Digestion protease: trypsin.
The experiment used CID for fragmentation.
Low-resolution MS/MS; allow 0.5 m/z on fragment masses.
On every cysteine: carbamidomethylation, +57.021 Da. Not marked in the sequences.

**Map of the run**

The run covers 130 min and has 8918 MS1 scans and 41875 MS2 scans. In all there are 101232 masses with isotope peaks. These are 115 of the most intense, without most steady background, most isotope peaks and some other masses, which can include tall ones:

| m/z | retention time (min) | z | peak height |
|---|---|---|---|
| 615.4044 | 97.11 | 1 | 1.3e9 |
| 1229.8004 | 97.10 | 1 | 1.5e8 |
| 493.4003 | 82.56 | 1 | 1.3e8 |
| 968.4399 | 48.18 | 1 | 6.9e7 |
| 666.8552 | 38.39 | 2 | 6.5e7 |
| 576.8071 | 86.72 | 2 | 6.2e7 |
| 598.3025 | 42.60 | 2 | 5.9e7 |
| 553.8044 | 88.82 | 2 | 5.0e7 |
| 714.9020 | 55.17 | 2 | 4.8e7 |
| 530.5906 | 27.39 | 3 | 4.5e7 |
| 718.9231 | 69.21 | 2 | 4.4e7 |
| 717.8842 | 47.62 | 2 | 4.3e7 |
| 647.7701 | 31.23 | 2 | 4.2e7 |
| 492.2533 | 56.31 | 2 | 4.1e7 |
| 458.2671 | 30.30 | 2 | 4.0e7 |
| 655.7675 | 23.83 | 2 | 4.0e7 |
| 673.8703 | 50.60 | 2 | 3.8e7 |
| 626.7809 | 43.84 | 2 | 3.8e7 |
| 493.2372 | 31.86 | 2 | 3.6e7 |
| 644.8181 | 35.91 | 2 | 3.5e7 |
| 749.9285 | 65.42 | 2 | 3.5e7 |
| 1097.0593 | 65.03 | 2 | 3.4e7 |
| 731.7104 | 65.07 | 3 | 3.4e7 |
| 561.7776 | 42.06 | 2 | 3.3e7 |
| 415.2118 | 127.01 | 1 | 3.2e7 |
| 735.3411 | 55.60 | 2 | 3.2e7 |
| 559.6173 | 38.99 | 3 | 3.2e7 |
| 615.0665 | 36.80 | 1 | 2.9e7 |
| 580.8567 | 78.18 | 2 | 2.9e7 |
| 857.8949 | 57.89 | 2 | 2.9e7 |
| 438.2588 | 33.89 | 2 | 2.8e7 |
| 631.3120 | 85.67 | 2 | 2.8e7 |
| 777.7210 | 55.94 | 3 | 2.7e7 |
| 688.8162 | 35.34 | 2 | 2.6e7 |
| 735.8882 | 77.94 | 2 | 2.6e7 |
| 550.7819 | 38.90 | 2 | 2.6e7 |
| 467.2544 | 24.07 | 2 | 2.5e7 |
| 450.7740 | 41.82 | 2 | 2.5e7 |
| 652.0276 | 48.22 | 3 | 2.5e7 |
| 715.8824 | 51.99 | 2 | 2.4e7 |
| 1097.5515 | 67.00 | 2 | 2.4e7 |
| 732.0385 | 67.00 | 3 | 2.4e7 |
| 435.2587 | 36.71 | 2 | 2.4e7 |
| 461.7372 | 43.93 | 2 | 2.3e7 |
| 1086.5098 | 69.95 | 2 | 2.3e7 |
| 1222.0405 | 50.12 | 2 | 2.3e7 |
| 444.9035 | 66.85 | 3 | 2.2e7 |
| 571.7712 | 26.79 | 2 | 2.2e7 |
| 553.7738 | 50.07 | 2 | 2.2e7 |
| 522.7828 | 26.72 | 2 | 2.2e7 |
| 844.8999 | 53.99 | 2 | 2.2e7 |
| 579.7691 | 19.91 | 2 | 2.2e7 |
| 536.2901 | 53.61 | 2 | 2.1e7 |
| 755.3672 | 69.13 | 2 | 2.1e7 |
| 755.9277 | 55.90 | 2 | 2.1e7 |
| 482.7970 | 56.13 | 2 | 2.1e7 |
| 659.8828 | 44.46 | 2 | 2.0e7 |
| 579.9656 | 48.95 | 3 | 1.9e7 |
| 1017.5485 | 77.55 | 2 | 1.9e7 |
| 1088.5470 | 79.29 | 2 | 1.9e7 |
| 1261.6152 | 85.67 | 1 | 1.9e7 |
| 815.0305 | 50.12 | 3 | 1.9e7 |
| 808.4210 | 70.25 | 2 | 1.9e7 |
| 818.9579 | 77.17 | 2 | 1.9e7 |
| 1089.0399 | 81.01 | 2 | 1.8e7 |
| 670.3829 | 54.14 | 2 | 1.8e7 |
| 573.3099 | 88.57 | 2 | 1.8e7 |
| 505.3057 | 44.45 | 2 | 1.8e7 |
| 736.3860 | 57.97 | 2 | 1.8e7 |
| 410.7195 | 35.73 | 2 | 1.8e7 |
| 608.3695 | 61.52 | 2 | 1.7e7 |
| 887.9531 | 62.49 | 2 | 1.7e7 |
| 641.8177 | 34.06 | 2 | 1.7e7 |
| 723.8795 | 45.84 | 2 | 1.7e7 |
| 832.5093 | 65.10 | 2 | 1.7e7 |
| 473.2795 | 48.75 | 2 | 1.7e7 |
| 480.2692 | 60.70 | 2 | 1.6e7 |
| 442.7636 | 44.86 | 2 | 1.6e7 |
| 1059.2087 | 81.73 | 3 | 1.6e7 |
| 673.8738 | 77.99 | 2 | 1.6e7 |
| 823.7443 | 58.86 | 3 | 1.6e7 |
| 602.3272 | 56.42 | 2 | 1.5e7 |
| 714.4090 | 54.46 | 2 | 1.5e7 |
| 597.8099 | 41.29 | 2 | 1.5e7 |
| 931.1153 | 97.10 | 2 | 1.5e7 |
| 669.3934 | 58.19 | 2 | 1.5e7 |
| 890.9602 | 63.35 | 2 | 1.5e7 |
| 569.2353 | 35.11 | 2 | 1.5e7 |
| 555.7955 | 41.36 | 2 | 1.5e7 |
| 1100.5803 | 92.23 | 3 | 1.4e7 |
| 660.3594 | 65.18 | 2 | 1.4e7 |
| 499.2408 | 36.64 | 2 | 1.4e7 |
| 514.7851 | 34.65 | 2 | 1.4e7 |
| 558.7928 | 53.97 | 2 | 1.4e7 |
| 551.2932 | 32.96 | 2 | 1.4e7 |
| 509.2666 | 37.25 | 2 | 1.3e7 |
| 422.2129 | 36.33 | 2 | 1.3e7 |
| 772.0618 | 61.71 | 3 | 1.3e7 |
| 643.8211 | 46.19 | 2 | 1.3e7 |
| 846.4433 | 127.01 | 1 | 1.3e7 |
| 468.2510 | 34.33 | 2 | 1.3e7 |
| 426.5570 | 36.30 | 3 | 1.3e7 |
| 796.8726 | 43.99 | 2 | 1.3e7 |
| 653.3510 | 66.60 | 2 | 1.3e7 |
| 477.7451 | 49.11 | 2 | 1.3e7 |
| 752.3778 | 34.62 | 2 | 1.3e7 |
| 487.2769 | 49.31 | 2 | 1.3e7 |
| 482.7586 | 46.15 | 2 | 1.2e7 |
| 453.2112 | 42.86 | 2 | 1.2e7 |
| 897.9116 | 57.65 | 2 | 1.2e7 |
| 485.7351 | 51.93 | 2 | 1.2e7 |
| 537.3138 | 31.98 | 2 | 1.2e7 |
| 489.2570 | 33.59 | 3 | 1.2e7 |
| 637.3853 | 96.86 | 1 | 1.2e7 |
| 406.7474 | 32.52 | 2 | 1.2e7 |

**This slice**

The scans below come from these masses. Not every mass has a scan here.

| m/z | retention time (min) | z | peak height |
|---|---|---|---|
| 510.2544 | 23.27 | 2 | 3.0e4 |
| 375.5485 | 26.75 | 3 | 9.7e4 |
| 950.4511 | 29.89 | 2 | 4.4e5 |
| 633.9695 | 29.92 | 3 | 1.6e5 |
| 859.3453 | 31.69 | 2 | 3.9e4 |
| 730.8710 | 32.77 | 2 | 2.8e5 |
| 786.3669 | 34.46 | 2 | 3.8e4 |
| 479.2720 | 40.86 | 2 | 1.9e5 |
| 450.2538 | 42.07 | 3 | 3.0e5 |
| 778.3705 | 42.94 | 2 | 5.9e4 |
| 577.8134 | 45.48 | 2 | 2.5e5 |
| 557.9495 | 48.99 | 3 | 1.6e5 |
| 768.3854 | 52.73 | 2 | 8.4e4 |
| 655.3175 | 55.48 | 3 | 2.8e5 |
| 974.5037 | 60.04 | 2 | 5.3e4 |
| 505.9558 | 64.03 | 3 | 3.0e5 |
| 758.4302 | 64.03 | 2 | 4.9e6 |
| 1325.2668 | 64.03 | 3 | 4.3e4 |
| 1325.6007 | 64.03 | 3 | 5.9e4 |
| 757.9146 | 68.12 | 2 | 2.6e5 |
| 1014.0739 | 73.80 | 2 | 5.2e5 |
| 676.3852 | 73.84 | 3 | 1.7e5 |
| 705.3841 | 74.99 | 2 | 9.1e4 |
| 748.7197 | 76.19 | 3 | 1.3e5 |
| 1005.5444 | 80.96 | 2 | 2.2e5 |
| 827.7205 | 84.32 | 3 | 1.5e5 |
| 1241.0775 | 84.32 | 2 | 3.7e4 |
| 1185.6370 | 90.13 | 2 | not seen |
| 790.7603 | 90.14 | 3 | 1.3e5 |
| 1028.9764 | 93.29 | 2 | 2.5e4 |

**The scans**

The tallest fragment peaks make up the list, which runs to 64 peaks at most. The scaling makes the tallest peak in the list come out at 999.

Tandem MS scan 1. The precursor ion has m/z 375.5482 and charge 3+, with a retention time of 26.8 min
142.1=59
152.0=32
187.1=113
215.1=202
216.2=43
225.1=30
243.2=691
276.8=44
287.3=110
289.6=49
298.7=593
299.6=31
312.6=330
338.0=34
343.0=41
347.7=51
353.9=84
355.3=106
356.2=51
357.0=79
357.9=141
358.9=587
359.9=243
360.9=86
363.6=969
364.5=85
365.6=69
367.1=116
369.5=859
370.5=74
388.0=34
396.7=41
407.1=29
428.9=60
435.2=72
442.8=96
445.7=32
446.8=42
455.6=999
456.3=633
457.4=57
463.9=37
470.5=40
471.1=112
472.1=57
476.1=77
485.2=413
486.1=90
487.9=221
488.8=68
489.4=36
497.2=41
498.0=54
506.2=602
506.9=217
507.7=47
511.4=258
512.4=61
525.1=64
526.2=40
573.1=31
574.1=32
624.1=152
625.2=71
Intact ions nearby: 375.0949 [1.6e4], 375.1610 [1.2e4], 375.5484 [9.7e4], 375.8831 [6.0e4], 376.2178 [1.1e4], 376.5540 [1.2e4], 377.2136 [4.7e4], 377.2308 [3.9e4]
Marked peaks: none
Shortlist: unidentified

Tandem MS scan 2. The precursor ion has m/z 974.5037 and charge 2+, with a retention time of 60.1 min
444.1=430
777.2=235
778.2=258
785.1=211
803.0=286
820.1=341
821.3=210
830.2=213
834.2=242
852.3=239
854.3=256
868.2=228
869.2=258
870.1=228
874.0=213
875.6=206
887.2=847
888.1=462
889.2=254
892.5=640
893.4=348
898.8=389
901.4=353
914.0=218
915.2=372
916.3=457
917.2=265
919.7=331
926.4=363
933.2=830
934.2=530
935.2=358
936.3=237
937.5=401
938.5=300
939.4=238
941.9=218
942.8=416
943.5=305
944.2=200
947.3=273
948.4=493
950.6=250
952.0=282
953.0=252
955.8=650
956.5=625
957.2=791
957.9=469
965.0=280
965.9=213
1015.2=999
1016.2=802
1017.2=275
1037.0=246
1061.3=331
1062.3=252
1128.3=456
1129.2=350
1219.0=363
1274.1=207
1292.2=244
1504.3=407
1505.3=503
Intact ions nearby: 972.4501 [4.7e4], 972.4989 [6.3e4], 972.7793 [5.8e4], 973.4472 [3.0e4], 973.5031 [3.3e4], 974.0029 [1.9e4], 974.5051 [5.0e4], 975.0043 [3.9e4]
Marked peaks: y4 at 444.1 | y7 at 887.2 | y8 at 1015.2 | y9 at 1128.3 | b8 at 820.1 | b9 at 933.2 | b10 at 1061.3 | b16 2+ at 901.4 | y7-H2O at 869.2 | b8-NH3 at 803.0 | b9-H2O at 915.2 | b8 iso1 at 821.3 | y7 iso1 at 888.1 | b9 iso1 at 934.2 | y8 iso1 at 1016.2 | b10 iso1 at 1062.3 | y9 iso1 at 1129.2
Shortlist:
- LAVSNATYIKPWCPTVQ (confidence 40%)

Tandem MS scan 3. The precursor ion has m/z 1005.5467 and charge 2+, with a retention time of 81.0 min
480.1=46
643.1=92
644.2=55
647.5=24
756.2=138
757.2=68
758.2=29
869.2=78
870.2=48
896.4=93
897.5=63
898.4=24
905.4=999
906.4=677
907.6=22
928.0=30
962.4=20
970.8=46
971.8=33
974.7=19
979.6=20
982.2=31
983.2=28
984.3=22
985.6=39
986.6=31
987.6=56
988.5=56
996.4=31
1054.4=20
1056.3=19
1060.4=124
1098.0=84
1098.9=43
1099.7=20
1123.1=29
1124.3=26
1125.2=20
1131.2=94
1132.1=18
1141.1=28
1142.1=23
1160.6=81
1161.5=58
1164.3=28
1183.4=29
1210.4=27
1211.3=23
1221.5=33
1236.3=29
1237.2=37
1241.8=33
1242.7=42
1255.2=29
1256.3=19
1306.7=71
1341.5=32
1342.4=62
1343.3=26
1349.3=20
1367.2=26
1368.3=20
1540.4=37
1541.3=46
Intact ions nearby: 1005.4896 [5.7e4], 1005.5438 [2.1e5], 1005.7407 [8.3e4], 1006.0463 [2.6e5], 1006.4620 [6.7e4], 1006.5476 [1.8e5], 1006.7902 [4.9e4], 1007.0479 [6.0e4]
Marked peaks: none
Shortlist: no confident match

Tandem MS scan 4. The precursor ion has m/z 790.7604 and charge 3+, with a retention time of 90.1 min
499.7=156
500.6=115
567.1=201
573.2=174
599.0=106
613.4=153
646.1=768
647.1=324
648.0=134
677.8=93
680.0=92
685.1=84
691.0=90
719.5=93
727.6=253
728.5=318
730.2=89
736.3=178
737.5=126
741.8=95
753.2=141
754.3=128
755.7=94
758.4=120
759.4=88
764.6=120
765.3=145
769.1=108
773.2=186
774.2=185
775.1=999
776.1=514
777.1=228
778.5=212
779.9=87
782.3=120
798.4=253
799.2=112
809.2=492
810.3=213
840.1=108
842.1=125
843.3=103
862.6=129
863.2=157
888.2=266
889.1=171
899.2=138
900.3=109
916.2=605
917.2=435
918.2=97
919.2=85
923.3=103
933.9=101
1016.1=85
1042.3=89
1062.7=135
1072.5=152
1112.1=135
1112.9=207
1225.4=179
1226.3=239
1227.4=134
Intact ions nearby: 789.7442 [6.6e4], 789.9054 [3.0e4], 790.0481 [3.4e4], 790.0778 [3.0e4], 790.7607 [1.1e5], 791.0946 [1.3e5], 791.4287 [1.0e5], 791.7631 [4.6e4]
Marked peaks: y6 at 646.1 | y7 at 775.1 | y8 at 888.2 | y10 2+ at 573.2 | y13 2+ at 727.6 | y14 2+ at 809.2 | y16 2+ at 923.3 | y19 2+ at 1072.5 | b7 at 753.2 | b8 at 916.2 | b11 2+ at 613.4 | b12 2+ at 677.8 | b13 2+ at 741.8 | b14 2+ at 798.4 | y9 or y18 2+ at 1016.1 | y6 iso1 at 647.1 | y7 iso1 at 776.1 | y8 iso1 at 889.1 | b8 iso1 at 917.2
Shortlist:
- LLLGENLYPLVEQLEPEMAAK (confidence 90%)

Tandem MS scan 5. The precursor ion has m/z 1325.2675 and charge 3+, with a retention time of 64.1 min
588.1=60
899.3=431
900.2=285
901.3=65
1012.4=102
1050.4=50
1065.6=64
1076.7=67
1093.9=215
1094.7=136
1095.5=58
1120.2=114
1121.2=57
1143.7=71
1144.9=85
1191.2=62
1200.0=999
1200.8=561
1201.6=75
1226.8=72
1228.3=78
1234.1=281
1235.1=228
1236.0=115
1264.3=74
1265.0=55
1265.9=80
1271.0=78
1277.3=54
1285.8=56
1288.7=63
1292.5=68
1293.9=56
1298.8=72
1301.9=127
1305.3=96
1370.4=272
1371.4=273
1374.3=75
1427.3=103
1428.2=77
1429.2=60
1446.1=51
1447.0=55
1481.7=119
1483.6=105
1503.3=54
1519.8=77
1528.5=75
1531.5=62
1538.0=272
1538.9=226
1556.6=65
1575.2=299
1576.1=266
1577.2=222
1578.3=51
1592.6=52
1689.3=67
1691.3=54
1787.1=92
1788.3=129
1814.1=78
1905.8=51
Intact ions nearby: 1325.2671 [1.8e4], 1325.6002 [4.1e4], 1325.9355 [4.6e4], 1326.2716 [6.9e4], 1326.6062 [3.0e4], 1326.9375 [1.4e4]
Marked peaks: y5 at 588.1 | y8 at 899.3 | y9 at 1012.4 | y22 2+ at 1093.9 | y24 2+ at 1200.0 | y25 2+ at 1264.3 | y27 2+ at 1370.4 | y28 2+ at 1427.3 | y30 2+ at 1556.6 | b9 at 1120.2 | b19 2+ at 1050.4 | b26 2+ at 1374.3 | b28 2+ at 1481.7 | b29 2+ at 1538.0 | b34 2+ at 1814.1 | b20-H2O 2+ at 1076.7 | b24-H2O 2+ at 1271.0 | y29-NH3 2+ or y29-H2O 2+ at 1483.6 | y8 iso1 at 900.2 | b9 iso1 at 1121.2
Shortlist:
- RFWGDEAEENPDEPDGPSAADGESSTSQLPVDQLSIK (confidence 90%)

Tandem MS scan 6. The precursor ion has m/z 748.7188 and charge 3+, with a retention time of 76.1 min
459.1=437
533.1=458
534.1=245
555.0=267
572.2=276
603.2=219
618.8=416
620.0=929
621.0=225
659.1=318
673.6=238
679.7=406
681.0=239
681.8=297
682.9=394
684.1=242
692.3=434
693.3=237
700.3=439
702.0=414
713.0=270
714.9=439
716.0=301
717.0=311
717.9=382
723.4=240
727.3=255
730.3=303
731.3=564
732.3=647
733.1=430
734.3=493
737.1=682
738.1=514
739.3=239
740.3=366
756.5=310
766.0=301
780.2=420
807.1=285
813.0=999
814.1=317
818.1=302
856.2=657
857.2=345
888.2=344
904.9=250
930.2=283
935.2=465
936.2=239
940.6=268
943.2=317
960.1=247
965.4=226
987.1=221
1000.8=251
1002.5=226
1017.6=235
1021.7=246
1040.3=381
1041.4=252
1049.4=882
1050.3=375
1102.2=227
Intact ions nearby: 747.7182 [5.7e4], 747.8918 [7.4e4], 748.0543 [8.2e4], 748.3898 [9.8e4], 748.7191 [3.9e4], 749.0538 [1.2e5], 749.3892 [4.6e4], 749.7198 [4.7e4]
Marked peaks: y5 at 533.1 | y6 at 620.0 | y14 2+ at 807.1 | b6 at 732.3 | b11 2+ at 682.9 | b13 2+ at 813.0 | b14 2+ at 856.2 | b18 2+ at 1049.4 | b15-H2O 2+ at 904.9 | y6-NH3 or a5 at 603.2 | y11 2+ or b10 2+ at 618.8 | b12 2+ or y13 2+ at 756.5 | y6 iso1 at 621.0
Shortlist:
- KIPYETYLVEQFLSN(+0.98)GDVK (confidence 65%)

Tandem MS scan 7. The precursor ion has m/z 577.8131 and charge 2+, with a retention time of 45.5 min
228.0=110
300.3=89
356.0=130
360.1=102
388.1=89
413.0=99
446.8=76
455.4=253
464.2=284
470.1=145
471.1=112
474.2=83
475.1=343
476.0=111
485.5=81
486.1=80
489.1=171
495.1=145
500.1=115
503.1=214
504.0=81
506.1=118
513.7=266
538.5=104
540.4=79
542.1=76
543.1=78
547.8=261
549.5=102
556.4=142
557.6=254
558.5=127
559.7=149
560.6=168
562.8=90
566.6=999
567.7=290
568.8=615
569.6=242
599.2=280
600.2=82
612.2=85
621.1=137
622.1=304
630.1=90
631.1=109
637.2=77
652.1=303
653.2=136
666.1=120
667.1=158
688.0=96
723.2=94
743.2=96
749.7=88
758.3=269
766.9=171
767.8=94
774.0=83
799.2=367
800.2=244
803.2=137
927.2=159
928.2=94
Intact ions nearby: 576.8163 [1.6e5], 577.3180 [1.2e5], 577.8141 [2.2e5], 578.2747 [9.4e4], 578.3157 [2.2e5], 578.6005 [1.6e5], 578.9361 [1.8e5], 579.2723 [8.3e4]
Marked peaks: y3 at 388.1 | y4 at 489.1 | y5 at 652.1 | y6 at 799.2 | y7 at 927.2 | y7 2+ at 464.2 | y8 2+ at 513.7 | y9 2+ at 542.1 | b3 at 228.0 | b4 at 356.0 | b5 at 503.1 | b6 at 666.1 | b5-NH3 at 486.1 | a5 at 475.1 | p-H2O 2+ at 568.8 | b5 iso1 at 504.0 | y5 iso1 at 653.2 | y6 iso1 at 800.2 | y7 iso1 at 928.2
Shortlist:
- AGVQFYTQLK (confidence 50%)
- AGVQFYTQIK (confidence 50%)
These differ only by I and L, which have the same mass.

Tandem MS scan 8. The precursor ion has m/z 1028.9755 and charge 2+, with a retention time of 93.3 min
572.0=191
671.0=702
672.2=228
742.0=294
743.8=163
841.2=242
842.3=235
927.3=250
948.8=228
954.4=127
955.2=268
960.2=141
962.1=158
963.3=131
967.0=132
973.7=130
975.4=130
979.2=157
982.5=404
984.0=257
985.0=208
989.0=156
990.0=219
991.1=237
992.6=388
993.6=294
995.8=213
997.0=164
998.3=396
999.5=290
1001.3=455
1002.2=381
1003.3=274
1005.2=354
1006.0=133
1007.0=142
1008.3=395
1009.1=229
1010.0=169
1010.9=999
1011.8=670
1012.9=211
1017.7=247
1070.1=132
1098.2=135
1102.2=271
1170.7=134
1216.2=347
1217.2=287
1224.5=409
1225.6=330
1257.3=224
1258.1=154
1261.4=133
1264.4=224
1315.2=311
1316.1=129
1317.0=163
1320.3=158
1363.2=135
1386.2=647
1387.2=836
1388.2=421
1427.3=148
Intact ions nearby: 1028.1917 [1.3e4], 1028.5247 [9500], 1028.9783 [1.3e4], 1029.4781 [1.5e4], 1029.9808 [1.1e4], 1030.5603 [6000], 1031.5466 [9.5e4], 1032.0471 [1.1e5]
Marked peaks: y9 at 1102.2 | y10 at 1216.2 | y11 at 1315.2 | y12 at 1386.2 | b5 at 572.0 | b6 at 671.0 | b7 at 742.0 | b8 at 841.2 | b9 at 955.2 | b10 at 1070.1 | b13 at 1427.3 | b6 iso1 at 672.2 | y10 iso1 at 1217.2 | y11 iso1 at 1316.1
Shortlist:
- DDVELVAVNDPFITTDYM (confidence 25%)

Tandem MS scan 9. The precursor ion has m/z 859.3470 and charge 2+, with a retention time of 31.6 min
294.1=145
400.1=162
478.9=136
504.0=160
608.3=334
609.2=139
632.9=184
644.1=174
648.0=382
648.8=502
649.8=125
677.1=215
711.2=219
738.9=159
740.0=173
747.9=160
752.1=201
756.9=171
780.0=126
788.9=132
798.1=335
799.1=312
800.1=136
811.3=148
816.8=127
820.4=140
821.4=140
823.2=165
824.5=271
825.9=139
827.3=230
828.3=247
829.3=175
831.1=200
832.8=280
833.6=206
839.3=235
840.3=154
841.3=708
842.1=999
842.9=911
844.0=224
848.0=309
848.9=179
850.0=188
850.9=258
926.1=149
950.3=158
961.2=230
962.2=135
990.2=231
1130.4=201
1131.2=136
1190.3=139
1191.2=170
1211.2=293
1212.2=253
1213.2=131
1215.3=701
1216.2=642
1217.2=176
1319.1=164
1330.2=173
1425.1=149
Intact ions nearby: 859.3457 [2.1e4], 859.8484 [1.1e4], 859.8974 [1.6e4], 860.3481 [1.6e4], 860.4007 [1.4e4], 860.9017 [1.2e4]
Marked peaks: y2 at 294.1 | y6 at 711.2 | y7 at 798.1 | y8 at 961.2 | y10 at 1190.3 | b7 at 756.9 | b7-NH3 at 740.0 | b9-NH3 at 990.2 | p-H2O 2+ at 850.0 | y8 iso1 at 962.2
Shortlist:
- GPEEDNDYSSTNDFK (confidence 90%)

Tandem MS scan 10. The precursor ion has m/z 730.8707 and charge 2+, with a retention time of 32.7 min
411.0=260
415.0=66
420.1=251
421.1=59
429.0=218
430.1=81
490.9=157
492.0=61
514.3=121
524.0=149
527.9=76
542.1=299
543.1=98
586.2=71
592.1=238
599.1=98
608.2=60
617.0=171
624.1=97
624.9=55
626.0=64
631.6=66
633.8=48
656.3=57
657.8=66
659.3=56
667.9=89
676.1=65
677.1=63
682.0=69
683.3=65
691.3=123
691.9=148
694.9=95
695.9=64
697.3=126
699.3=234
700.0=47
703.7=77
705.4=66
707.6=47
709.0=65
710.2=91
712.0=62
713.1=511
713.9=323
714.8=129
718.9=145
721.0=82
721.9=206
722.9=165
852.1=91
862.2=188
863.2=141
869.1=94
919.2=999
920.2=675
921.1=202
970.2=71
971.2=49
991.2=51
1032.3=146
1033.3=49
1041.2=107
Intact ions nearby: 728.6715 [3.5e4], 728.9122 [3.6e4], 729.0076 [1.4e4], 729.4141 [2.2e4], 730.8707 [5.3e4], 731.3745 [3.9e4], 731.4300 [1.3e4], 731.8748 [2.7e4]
Marked peaks: y4 at 420.1 | y5 at 490.9 | y6 at 592.1 | y7 at 691.3 | y9 at 862.2 | y10 at 919.2 | y11 at 1032.3 | b4 at 429.0 | b5 at 542.1 | b6 at 599.1 | b9 at 869.1 | b10 at 970.2 | b11 at 1041.2 | b4-H2O at 411.0 | b5-H2O at 524.0 | b9-NH3 at 852.1 | p-H2O 2+ at 721.9 | y4 iso1 at 421.1 | b4 iso1 at 430.1 | y5 iso1 at 492.0 | b5 iso1 at 543.1 | y10 iso1 at 920.2 | b10 iso1 at 971.2 | y11 iso1 at 1033.3
Shortlist:
- EVEAIGGNVTASASR (confidence 99%)

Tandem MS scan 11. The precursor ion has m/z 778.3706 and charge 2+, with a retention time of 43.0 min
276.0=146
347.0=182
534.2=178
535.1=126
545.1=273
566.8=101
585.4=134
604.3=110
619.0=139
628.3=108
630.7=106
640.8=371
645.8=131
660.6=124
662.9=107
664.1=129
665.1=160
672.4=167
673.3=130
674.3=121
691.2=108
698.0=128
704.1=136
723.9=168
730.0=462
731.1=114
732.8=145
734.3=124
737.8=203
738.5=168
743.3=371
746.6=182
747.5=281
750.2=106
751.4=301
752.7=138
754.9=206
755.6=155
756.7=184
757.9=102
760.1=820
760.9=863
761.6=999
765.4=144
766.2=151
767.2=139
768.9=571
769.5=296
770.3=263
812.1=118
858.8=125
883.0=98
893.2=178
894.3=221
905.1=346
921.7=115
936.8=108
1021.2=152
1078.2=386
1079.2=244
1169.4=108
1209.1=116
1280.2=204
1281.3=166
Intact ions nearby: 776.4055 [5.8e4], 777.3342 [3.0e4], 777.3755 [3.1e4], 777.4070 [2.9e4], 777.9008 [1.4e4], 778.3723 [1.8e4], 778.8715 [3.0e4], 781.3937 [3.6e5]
Marked peaks: y5 at 545.1 | y7 at 730.0 | y8 at 893.2 | y9 at 1021.2 | y10 at 1078.2 | y12 at 1280.2 | y12 2+ at 640.8 | b2 at 276.0 | b3 at 347.0 | b6 at 662.9 | b8 at 883.0 | p-H2O 2+ at 768.9 | y7 iso1 at 731.1 | y10 iso1 at 1079.2 | y12 iso1 at 1281.3
Shortlist:
- FQAMGQYGQGELAR (confidence 99%)

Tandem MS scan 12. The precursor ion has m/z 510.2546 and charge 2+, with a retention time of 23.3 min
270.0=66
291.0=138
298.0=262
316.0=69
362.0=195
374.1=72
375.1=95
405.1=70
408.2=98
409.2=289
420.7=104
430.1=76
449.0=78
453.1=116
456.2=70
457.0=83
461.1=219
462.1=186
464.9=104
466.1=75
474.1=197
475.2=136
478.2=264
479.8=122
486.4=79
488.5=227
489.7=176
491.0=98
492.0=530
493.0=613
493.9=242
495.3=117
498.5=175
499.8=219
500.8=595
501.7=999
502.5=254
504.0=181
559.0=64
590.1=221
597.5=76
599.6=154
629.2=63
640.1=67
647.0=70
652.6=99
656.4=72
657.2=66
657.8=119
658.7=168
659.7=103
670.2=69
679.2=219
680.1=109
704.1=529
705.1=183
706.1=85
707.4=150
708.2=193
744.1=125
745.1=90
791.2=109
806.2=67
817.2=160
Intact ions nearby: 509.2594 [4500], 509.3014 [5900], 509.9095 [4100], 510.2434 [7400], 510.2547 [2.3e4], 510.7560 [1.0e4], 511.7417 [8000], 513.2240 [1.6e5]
Marked peaks: y3 at 291.0 | y4 at 362.0 | y5 at 461.1 | y6 at 590.1 | y7 at 704.1 | y8 at 817.2 | y8 2+ at 409.2 | b3 at 316.0 | b4 at 430.1 | b5 at 559.0 | b3-H2O at 298.0 | b6-H2O at 640.1 | p-H2O 2+ at 500.8 | y7 iso1 at 705.1
Shortlist:
- DSINEVAGSK (confidence 99%)

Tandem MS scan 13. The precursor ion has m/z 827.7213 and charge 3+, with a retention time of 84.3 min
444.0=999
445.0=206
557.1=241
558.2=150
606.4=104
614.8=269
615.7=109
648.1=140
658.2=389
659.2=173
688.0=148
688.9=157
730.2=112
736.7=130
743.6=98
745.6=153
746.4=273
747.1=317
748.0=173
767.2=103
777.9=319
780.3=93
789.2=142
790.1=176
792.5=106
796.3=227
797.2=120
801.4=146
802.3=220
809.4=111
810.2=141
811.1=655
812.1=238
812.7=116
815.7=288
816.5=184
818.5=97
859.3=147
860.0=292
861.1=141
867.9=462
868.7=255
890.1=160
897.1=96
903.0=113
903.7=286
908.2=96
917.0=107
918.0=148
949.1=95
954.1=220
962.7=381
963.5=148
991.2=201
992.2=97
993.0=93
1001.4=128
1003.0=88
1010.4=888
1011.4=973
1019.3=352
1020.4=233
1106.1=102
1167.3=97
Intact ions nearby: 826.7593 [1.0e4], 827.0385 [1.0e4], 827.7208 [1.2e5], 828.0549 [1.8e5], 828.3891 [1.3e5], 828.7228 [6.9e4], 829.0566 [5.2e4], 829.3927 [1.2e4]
Marked peaks: y4 at 444.0 | y5 at 557.1 | y6 at 658.2 | y7 at 789.2 | y8 at 890.1 | y11 2+ at 614.8 | y13 2+ at 745.6 | y14 2+ at 811.1 | y15 2+ at 867.9 | b6 at 648.1 | b7 at 747.1 | b9 at 991.2 | b14 2+ at 796.3 | b17 2+ at 962.7 | b18 2+ at 1019.3 | b18-H2O 2+ at 1010.4 | y4 iso1 at 445.0 | y6 iso1 at 659.2 | b7 iso1 at 748.0 | b9 iso1 at 992.2
Shortlist:
- GNEM(+15.99)AEVLMDFPQLTMTLPDGR (confidence 99%)

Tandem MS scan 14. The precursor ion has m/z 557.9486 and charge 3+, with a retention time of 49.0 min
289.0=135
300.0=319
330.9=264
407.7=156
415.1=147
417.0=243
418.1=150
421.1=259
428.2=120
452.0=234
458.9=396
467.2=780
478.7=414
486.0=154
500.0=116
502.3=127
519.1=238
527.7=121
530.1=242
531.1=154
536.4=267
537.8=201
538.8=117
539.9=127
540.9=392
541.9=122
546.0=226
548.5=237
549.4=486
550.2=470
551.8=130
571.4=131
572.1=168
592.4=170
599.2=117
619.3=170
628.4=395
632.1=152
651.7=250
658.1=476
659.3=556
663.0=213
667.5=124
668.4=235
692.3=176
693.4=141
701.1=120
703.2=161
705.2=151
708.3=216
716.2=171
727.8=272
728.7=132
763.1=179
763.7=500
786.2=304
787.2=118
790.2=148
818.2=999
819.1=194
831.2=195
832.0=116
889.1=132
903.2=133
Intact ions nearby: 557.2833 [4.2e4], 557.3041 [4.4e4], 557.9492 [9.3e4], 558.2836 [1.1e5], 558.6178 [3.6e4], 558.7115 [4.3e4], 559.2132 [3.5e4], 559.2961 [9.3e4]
Marked peaks: y3 at 289.0 | b8 2+ at 478.7 | b9 2+ at 536.4 | b10 2+ at 572.1 | b11 2+ at 628.4 | b12 2+ at 692.3 | b13 2+ at 727.8 | b14 2+ at 763.7
Shortlist:
- VHSIQEFDDALQAAK (confidence 95%)

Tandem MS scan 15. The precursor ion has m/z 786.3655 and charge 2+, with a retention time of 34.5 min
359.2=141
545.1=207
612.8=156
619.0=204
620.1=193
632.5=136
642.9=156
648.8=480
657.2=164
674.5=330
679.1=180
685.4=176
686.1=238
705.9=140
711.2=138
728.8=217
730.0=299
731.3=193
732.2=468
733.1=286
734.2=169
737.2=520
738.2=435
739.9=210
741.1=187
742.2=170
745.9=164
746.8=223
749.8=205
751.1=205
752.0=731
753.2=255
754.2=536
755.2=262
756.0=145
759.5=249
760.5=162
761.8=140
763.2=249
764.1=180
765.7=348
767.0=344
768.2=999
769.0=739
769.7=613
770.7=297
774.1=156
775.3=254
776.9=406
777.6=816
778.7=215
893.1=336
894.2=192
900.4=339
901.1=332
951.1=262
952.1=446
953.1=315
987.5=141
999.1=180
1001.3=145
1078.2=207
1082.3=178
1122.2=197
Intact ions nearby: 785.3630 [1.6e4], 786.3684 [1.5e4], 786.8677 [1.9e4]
Marked peaks: y3 at 359.2 | y12 2+ at 648.8 | p-H2O 2+ at 777.6
Shortlist:
- FQAM(+15.99)GQYGQGELAR (confidence 60%)

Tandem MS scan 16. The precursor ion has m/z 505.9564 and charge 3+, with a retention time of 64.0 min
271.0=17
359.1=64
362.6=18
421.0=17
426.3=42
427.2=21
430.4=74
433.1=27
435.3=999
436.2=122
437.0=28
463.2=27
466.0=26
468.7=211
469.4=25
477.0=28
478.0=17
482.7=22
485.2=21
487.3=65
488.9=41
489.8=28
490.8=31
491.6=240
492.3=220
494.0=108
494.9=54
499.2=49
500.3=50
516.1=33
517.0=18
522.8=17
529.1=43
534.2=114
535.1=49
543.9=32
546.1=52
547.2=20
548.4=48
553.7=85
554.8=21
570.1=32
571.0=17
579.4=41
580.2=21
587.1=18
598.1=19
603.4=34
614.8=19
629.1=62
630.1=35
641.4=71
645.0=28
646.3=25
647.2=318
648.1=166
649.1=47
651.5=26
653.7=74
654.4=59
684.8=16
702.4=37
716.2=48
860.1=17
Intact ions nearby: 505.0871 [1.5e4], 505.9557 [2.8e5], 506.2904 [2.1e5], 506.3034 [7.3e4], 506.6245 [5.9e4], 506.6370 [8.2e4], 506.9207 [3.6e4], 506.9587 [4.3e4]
Marked peaks: y3 at 359.1 | y5 at 529.1 | y8 2+ at 435.3 | y9 2+ at 491.6 | y10 2+ at 548.4 | y12 2+ at 641.4 | b5 at 534.2 | b6 at 647.2 | b9 2+ at 494.0 | b5 iso1 at 535.1 | b6 iso1 at 648.1
Shortlist:
- AYSVLIPDQGIALR (confidence 99%)

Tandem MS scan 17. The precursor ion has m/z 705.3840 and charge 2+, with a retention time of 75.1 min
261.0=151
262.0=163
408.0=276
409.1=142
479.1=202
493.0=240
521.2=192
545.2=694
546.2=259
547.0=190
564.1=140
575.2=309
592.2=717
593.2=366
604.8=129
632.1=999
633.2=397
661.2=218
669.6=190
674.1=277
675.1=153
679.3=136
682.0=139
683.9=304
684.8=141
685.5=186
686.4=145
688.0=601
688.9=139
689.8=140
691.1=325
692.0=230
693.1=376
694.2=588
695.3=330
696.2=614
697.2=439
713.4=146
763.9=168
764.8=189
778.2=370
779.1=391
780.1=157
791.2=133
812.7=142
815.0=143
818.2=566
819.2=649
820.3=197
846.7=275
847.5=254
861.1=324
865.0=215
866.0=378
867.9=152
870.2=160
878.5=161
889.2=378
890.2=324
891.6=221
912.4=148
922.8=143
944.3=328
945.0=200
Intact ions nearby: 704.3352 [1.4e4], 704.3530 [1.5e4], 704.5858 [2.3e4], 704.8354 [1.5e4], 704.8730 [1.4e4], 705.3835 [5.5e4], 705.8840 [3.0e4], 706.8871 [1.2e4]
Marked peaks: y2 at 262.0 | y5 at 545.2 | y6 at 632.1 | y7 at 818.2 | y8 at 889.2 | y10 2+ at 575.2 | b2 at 261.0 | b3 at 408.0 | b4 at 521.2 | b5 at 592.2 | b6 at 778.2 | b8-H2O at 944.3 | a5 at 564.1 | p-H2O 2+ at 696.2 | y5 iso1 at 546.2 | b5 iso1 at 593.2 | y6 iso1 at 633.2
Shortlist:
- IFFIAWSPSVSR (confidence 99%)

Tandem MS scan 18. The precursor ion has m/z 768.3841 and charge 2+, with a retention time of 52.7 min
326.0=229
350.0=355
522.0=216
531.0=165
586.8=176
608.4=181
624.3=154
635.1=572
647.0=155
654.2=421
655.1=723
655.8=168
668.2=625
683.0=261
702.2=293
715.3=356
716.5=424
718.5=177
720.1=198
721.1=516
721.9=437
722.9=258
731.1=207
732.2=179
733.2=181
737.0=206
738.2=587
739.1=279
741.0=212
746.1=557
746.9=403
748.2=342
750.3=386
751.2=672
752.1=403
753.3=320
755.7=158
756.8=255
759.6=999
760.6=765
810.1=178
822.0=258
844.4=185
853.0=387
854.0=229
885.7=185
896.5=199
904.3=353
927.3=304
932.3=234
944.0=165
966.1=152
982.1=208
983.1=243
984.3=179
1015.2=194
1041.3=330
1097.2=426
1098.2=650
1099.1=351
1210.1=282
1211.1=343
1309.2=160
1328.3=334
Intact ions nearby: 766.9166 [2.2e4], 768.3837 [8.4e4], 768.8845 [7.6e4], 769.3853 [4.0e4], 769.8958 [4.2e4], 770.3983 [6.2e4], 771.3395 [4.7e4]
Marked peaks: y9 at 1097.2 | b3 at 326.0 | b8 at 885.7 | p-H2O 2+ at 759.6
Shortlist:
- LLVLDESDEM(+15.99)LSR (confidence 99%)

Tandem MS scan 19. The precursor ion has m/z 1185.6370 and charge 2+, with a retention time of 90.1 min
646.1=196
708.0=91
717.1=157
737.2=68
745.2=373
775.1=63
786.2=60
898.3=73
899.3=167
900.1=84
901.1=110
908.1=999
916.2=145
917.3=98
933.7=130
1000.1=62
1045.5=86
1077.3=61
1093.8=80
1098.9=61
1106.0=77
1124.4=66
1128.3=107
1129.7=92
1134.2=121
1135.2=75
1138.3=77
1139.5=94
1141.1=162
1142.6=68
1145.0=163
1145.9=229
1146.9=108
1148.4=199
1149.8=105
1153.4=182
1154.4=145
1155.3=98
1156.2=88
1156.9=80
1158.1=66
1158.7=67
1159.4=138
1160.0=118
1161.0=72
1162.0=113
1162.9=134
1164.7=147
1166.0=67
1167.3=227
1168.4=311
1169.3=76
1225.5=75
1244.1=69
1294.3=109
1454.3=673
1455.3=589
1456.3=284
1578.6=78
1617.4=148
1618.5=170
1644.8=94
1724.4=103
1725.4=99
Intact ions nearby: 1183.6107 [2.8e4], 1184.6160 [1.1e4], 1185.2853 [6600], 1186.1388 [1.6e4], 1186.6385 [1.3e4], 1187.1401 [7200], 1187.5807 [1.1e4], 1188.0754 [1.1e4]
The same neutral mass as scan 4, in a different charge state and at about the same time. Recurring here: scan 4's b8, y6 and y7.
Marked peaks: y6 at 646.1 | y7 at 775.1 | y13 at 1454.3 | y14 at 1617.4 | b8 at 916.2 | b11 at 1225.5 | y10-NH3 at 1128.3 | b8-H2O at 898.3 | b8-NH3 at 899.3 | b14-NH3 at 1578.6 | b8-NH3 iso1 at 900.1 | b8 iso1 at 917.3 | y13 iso1 at 1455.3 | y14 iso1 at 1618.5
Shortlist:
- LLLGENLYPLVEQLEPEMAAK (confidence 90%)

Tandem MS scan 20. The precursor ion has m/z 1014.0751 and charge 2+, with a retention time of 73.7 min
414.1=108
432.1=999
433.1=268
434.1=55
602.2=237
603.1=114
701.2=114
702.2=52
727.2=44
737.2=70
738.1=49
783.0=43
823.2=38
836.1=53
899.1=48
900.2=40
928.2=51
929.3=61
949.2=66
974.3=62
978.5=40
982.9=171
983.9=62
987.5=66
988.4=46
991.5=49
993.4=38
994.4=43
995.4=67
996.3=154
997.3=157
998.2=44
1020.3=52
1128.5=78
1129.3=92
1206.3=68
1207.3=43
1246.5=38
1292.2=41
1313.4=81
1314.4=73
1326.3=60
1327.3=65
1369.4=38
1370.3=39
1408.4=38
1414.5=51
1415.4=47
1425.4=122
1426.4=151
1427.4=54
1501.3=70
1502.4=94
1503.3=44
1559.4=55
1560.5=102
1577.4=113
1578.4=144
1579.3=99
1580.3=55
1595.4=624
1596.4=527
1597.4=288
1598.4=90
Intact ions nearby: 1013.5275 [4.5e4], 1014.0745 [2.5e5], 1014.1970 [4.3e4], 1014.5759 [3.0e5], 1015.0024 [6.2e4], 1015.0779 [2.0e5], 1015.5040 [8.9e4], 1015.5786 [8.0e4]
Marked peaks: y4 at 432.1 | y6 at 602.2 | y7 at 701.2 | y9 at 928.2 | y11 at 1128.5 | y13 at 1313.4 | y14 at 1414.5 | b9 at 899.1 | b13 at 1326.3 | b14 at 1425.4 | b16 at 1595.4 | y4-H2O at 414.1 | y10-H2O at 997.3 | b10-H2O at 994.4 | b10-NH3 at 995.4 | b14-NH3 at 1408.4 | y4 iso1 at 433.1 | y6 iso1 at 603.1 | y7 iso1 at 702.2 | y13 iso1 at 1314.4 | y14 iso1 at 1415.4 | b16 iso1 at 1596.4
Shortlist:
- IGELLSTGQISNIVGIPTSK (confidence 90%)

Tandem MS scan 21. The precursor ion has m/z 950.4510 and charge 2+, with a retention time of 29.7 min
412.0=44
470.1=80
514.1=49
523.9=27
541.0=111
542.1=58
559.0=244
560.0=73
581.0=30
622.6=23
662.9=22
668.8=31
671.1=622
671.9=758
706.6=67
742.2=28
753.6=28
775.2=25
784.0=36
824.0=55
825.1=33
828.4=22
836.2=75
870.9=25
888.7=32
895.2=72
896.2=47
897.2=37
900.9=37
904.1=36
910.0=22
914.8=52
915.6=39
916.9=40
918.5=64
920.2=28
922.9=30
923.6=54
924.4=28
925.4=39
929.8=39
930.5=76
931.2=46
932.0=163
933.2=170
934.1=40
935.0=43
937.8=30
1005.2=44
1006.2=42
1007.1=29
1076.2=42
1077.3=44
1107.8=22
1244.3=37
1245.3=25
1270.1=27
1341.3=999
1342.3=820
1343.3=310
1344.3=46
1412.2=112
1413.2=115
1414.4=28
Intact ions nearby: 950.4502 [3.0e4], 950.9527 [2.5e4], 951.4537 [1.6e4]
Marked peaks: y9 at 775.2 | y10 at 904.1 | y11 at 1005.2 | y12 at 1076.2 | y14 at 1244.3 | y15 at 1341.3 | y15 2+ at 671.1 | y16 at 1412.2 | b6 at 559.0 | b9 at 824.0 | b10 at 895.2 | b5-H2O at 470.1 | b6-H2O at 541.0 | b6 iso1 at 560.0 | b9 iso1 at 825.1 | b10 iso1 at 896.2 | y14 iso1 at 1245.3 | y15 iso1 at 1342.3
Shortlist:
- AEESAAPPAATEGEASAAAAK (confidence 99%)

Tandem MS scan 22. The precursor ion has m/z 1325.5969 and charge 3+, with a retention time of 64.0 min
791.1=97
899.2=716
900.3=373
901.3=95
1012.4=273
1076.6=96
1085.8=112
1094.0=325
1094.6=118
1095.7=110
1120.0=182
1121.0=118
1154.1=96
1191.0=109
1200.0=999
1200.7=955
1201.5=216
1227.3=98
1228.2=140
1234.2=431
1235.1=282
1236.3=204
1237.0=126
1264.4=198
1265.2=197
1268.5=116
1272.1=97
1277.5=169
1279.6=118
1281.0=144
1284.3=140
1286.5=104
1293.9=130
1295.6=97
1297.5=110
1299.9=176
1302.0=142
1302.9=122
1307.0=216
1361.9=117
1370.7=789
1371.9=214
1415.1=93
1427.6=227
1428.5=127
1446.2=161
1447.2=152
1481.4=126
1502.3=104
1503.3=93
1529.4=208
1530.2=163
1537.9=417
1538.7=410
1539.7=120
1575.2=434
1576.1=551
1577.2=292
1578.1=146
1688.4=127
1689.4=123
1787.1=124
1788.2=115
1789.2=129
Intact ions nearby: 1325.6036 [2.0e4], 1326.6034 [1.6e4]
Marked peaks: y8 at 899.2 | y9 at 1012.4 | y11 at 1227.3 | y16 at 1688.4 | y22 2+ at 1094.0 | y24 2+ at 1200.0 | y25 2+ at 1264.4 | y27 2+ at 1370.7 | b6 at 791.1 | b9 at 1120.0 | b13 at 1576.1 | b29-H2O 2+ at 1529.4 | y8 iso1 at 900.3 | b9 iso1 at 1121.0 | b13 iso1 at 1577.2 | y16 iso1 at 1689.4
Shortlist:
- RFWGDEAEEN(+0.98)PDEPDGPSAADGESSTSQLPVDQLSIK (confidence 40%)
- RFWGDEAEENPDEPDGPSAADGESSTSQLPVDQLSIK isolated at M+1 (confidence 35%)
- RFWGDEAEENPDEPDGPSAADGESSTSQ(+0.98)LPVDQLSIK (confidence 5%)

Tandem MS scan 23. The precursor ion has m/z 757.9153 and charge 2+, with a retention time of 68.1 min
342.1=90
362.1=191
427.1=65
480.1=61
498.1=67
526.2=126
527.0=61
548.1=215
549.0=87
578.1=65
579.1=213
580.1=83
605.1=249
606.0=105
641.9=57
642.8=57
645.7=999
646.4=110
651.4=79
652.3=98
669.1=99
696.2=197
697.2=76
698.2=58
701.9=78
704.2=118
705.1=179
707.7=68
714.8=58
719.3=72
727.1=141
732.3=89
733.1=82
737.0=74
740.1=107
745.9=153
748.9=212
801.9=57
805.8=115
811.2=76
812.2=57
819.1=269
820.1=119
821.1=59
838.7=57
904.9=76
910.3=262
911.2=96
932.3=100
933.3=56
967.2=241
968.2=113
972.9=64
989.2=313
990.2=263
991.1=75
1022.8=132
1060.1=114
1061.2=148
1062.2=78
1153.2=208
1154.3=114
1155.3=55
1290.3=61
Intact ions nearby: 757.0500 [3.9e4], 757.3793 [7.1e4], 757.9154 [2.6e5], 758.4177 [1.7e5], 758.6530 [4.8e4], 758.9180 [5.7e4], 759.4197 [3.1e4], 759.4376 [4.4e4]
Marked peaks: y3 at 362.1 | y4 at 548.1 | y5 at 605.1 | y6 at 704.2 | y7 at 819.1 | y8 at 932.3 | y9 at 989.2 | b3 at 342.1 | b5 at 526.2 | b7 at 696.2 | b8 at 811.2 | b9 at 910.3 | b10 at 967.2 | b11 at 1153.2 | y11-H2O 2+ at 578.1 | a4 at 427.1 | a5 at 498.1 | p-H2O 2+ at 748.9 | y4 iso1 at 549.0 | y5 iso1 at 606.0 | b7 iso1 at 697.2 | y7 iso1 at 820.1 | b9 iso1 at 911.2 | y8 iso1 at 933.3 | b10 iso1 at 968.2 | b11 iso1 at 1154.3
Shortlist:
- LVEIAGLDVGWSQK (confidence 99%)

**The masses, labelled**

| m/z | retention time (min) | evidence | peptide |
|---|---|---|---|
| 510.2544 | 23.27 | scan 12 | DSINEVAGSK |
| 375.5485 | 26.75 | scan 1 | unknown |
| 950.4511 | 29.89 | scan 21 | AEESAAPPAATEGEASAAAAK |
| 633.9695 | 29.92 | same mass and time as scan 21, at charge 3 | AEESAAPPAATEGEASAAAAK |
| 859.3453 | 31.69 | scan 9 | GPEEDNDYSSTNDFK |
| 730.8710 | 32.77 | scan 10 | EVEAIGGNVTASASR |
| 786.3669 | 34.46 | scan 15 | FQAM(+15.99)GQYGQGELAR (uncertain) |
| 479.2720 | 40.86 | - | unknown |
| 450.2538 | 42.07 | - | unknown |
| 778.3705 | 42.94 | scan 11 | FQAMGQYGQGELAR |
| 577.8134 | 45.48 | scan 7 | AGVQFYTQLK (I or L uncertain) |
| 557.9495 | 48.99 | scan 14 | VHSIQEFDDALQAAK |
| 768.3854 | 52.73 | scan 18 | LLVLDESDEM(+15.99)LSR |
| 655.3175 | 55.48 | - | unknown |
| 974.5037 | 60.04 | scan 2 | LAVSNATYIKPWCPTVQ (only a guess) |
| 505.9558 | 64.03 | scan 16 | AYSVLIPDQGIALR |
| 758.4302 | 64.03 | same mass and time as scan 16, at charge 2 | AYSVLIPDQGIALR |
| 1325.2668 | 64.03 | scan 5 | RFWGDEAEENPDEPDGPSAADGESSTSQLPVDQLSIK |
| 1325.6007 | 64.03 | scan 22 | RFWGDEAEEN(+0.98)PDEPDGPSAADGESSTSQLPVDQLSIK (only a guess) |
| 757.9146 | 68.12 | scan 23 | LVEIAGLDVGWSQK |
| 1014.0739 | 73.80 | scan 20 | IGELLSTGQISNIVGIPTSK |
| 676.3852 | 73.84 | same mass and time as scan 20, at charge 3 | IGELLSTGQISNIVGIPTSK |
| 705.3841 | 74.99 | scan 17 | IFFIAWSPSVSR |
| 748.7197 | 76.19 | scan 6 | KIPYETYLVEQFLSN(+0.98)GDVK (uncertain) |
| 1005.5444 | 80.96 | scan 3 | unknown |
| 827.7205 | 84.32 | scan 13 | GNEM(+15.99)AEVLMDFPQLTMTLPDGR |
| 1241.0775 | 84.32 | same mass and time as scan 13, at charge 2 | GNEM(+15.99)AEVLMDFPQLTMTLPDGR |
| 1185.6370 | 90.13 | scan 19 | LLLGENLYPLVEQLEPEMAAK |
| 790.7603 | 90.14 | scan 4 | LLLGENLYPLVEQLEPEMAAK |
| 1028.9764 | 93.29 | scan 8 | DDVELVAVNDPFITTDYM (only a guess) |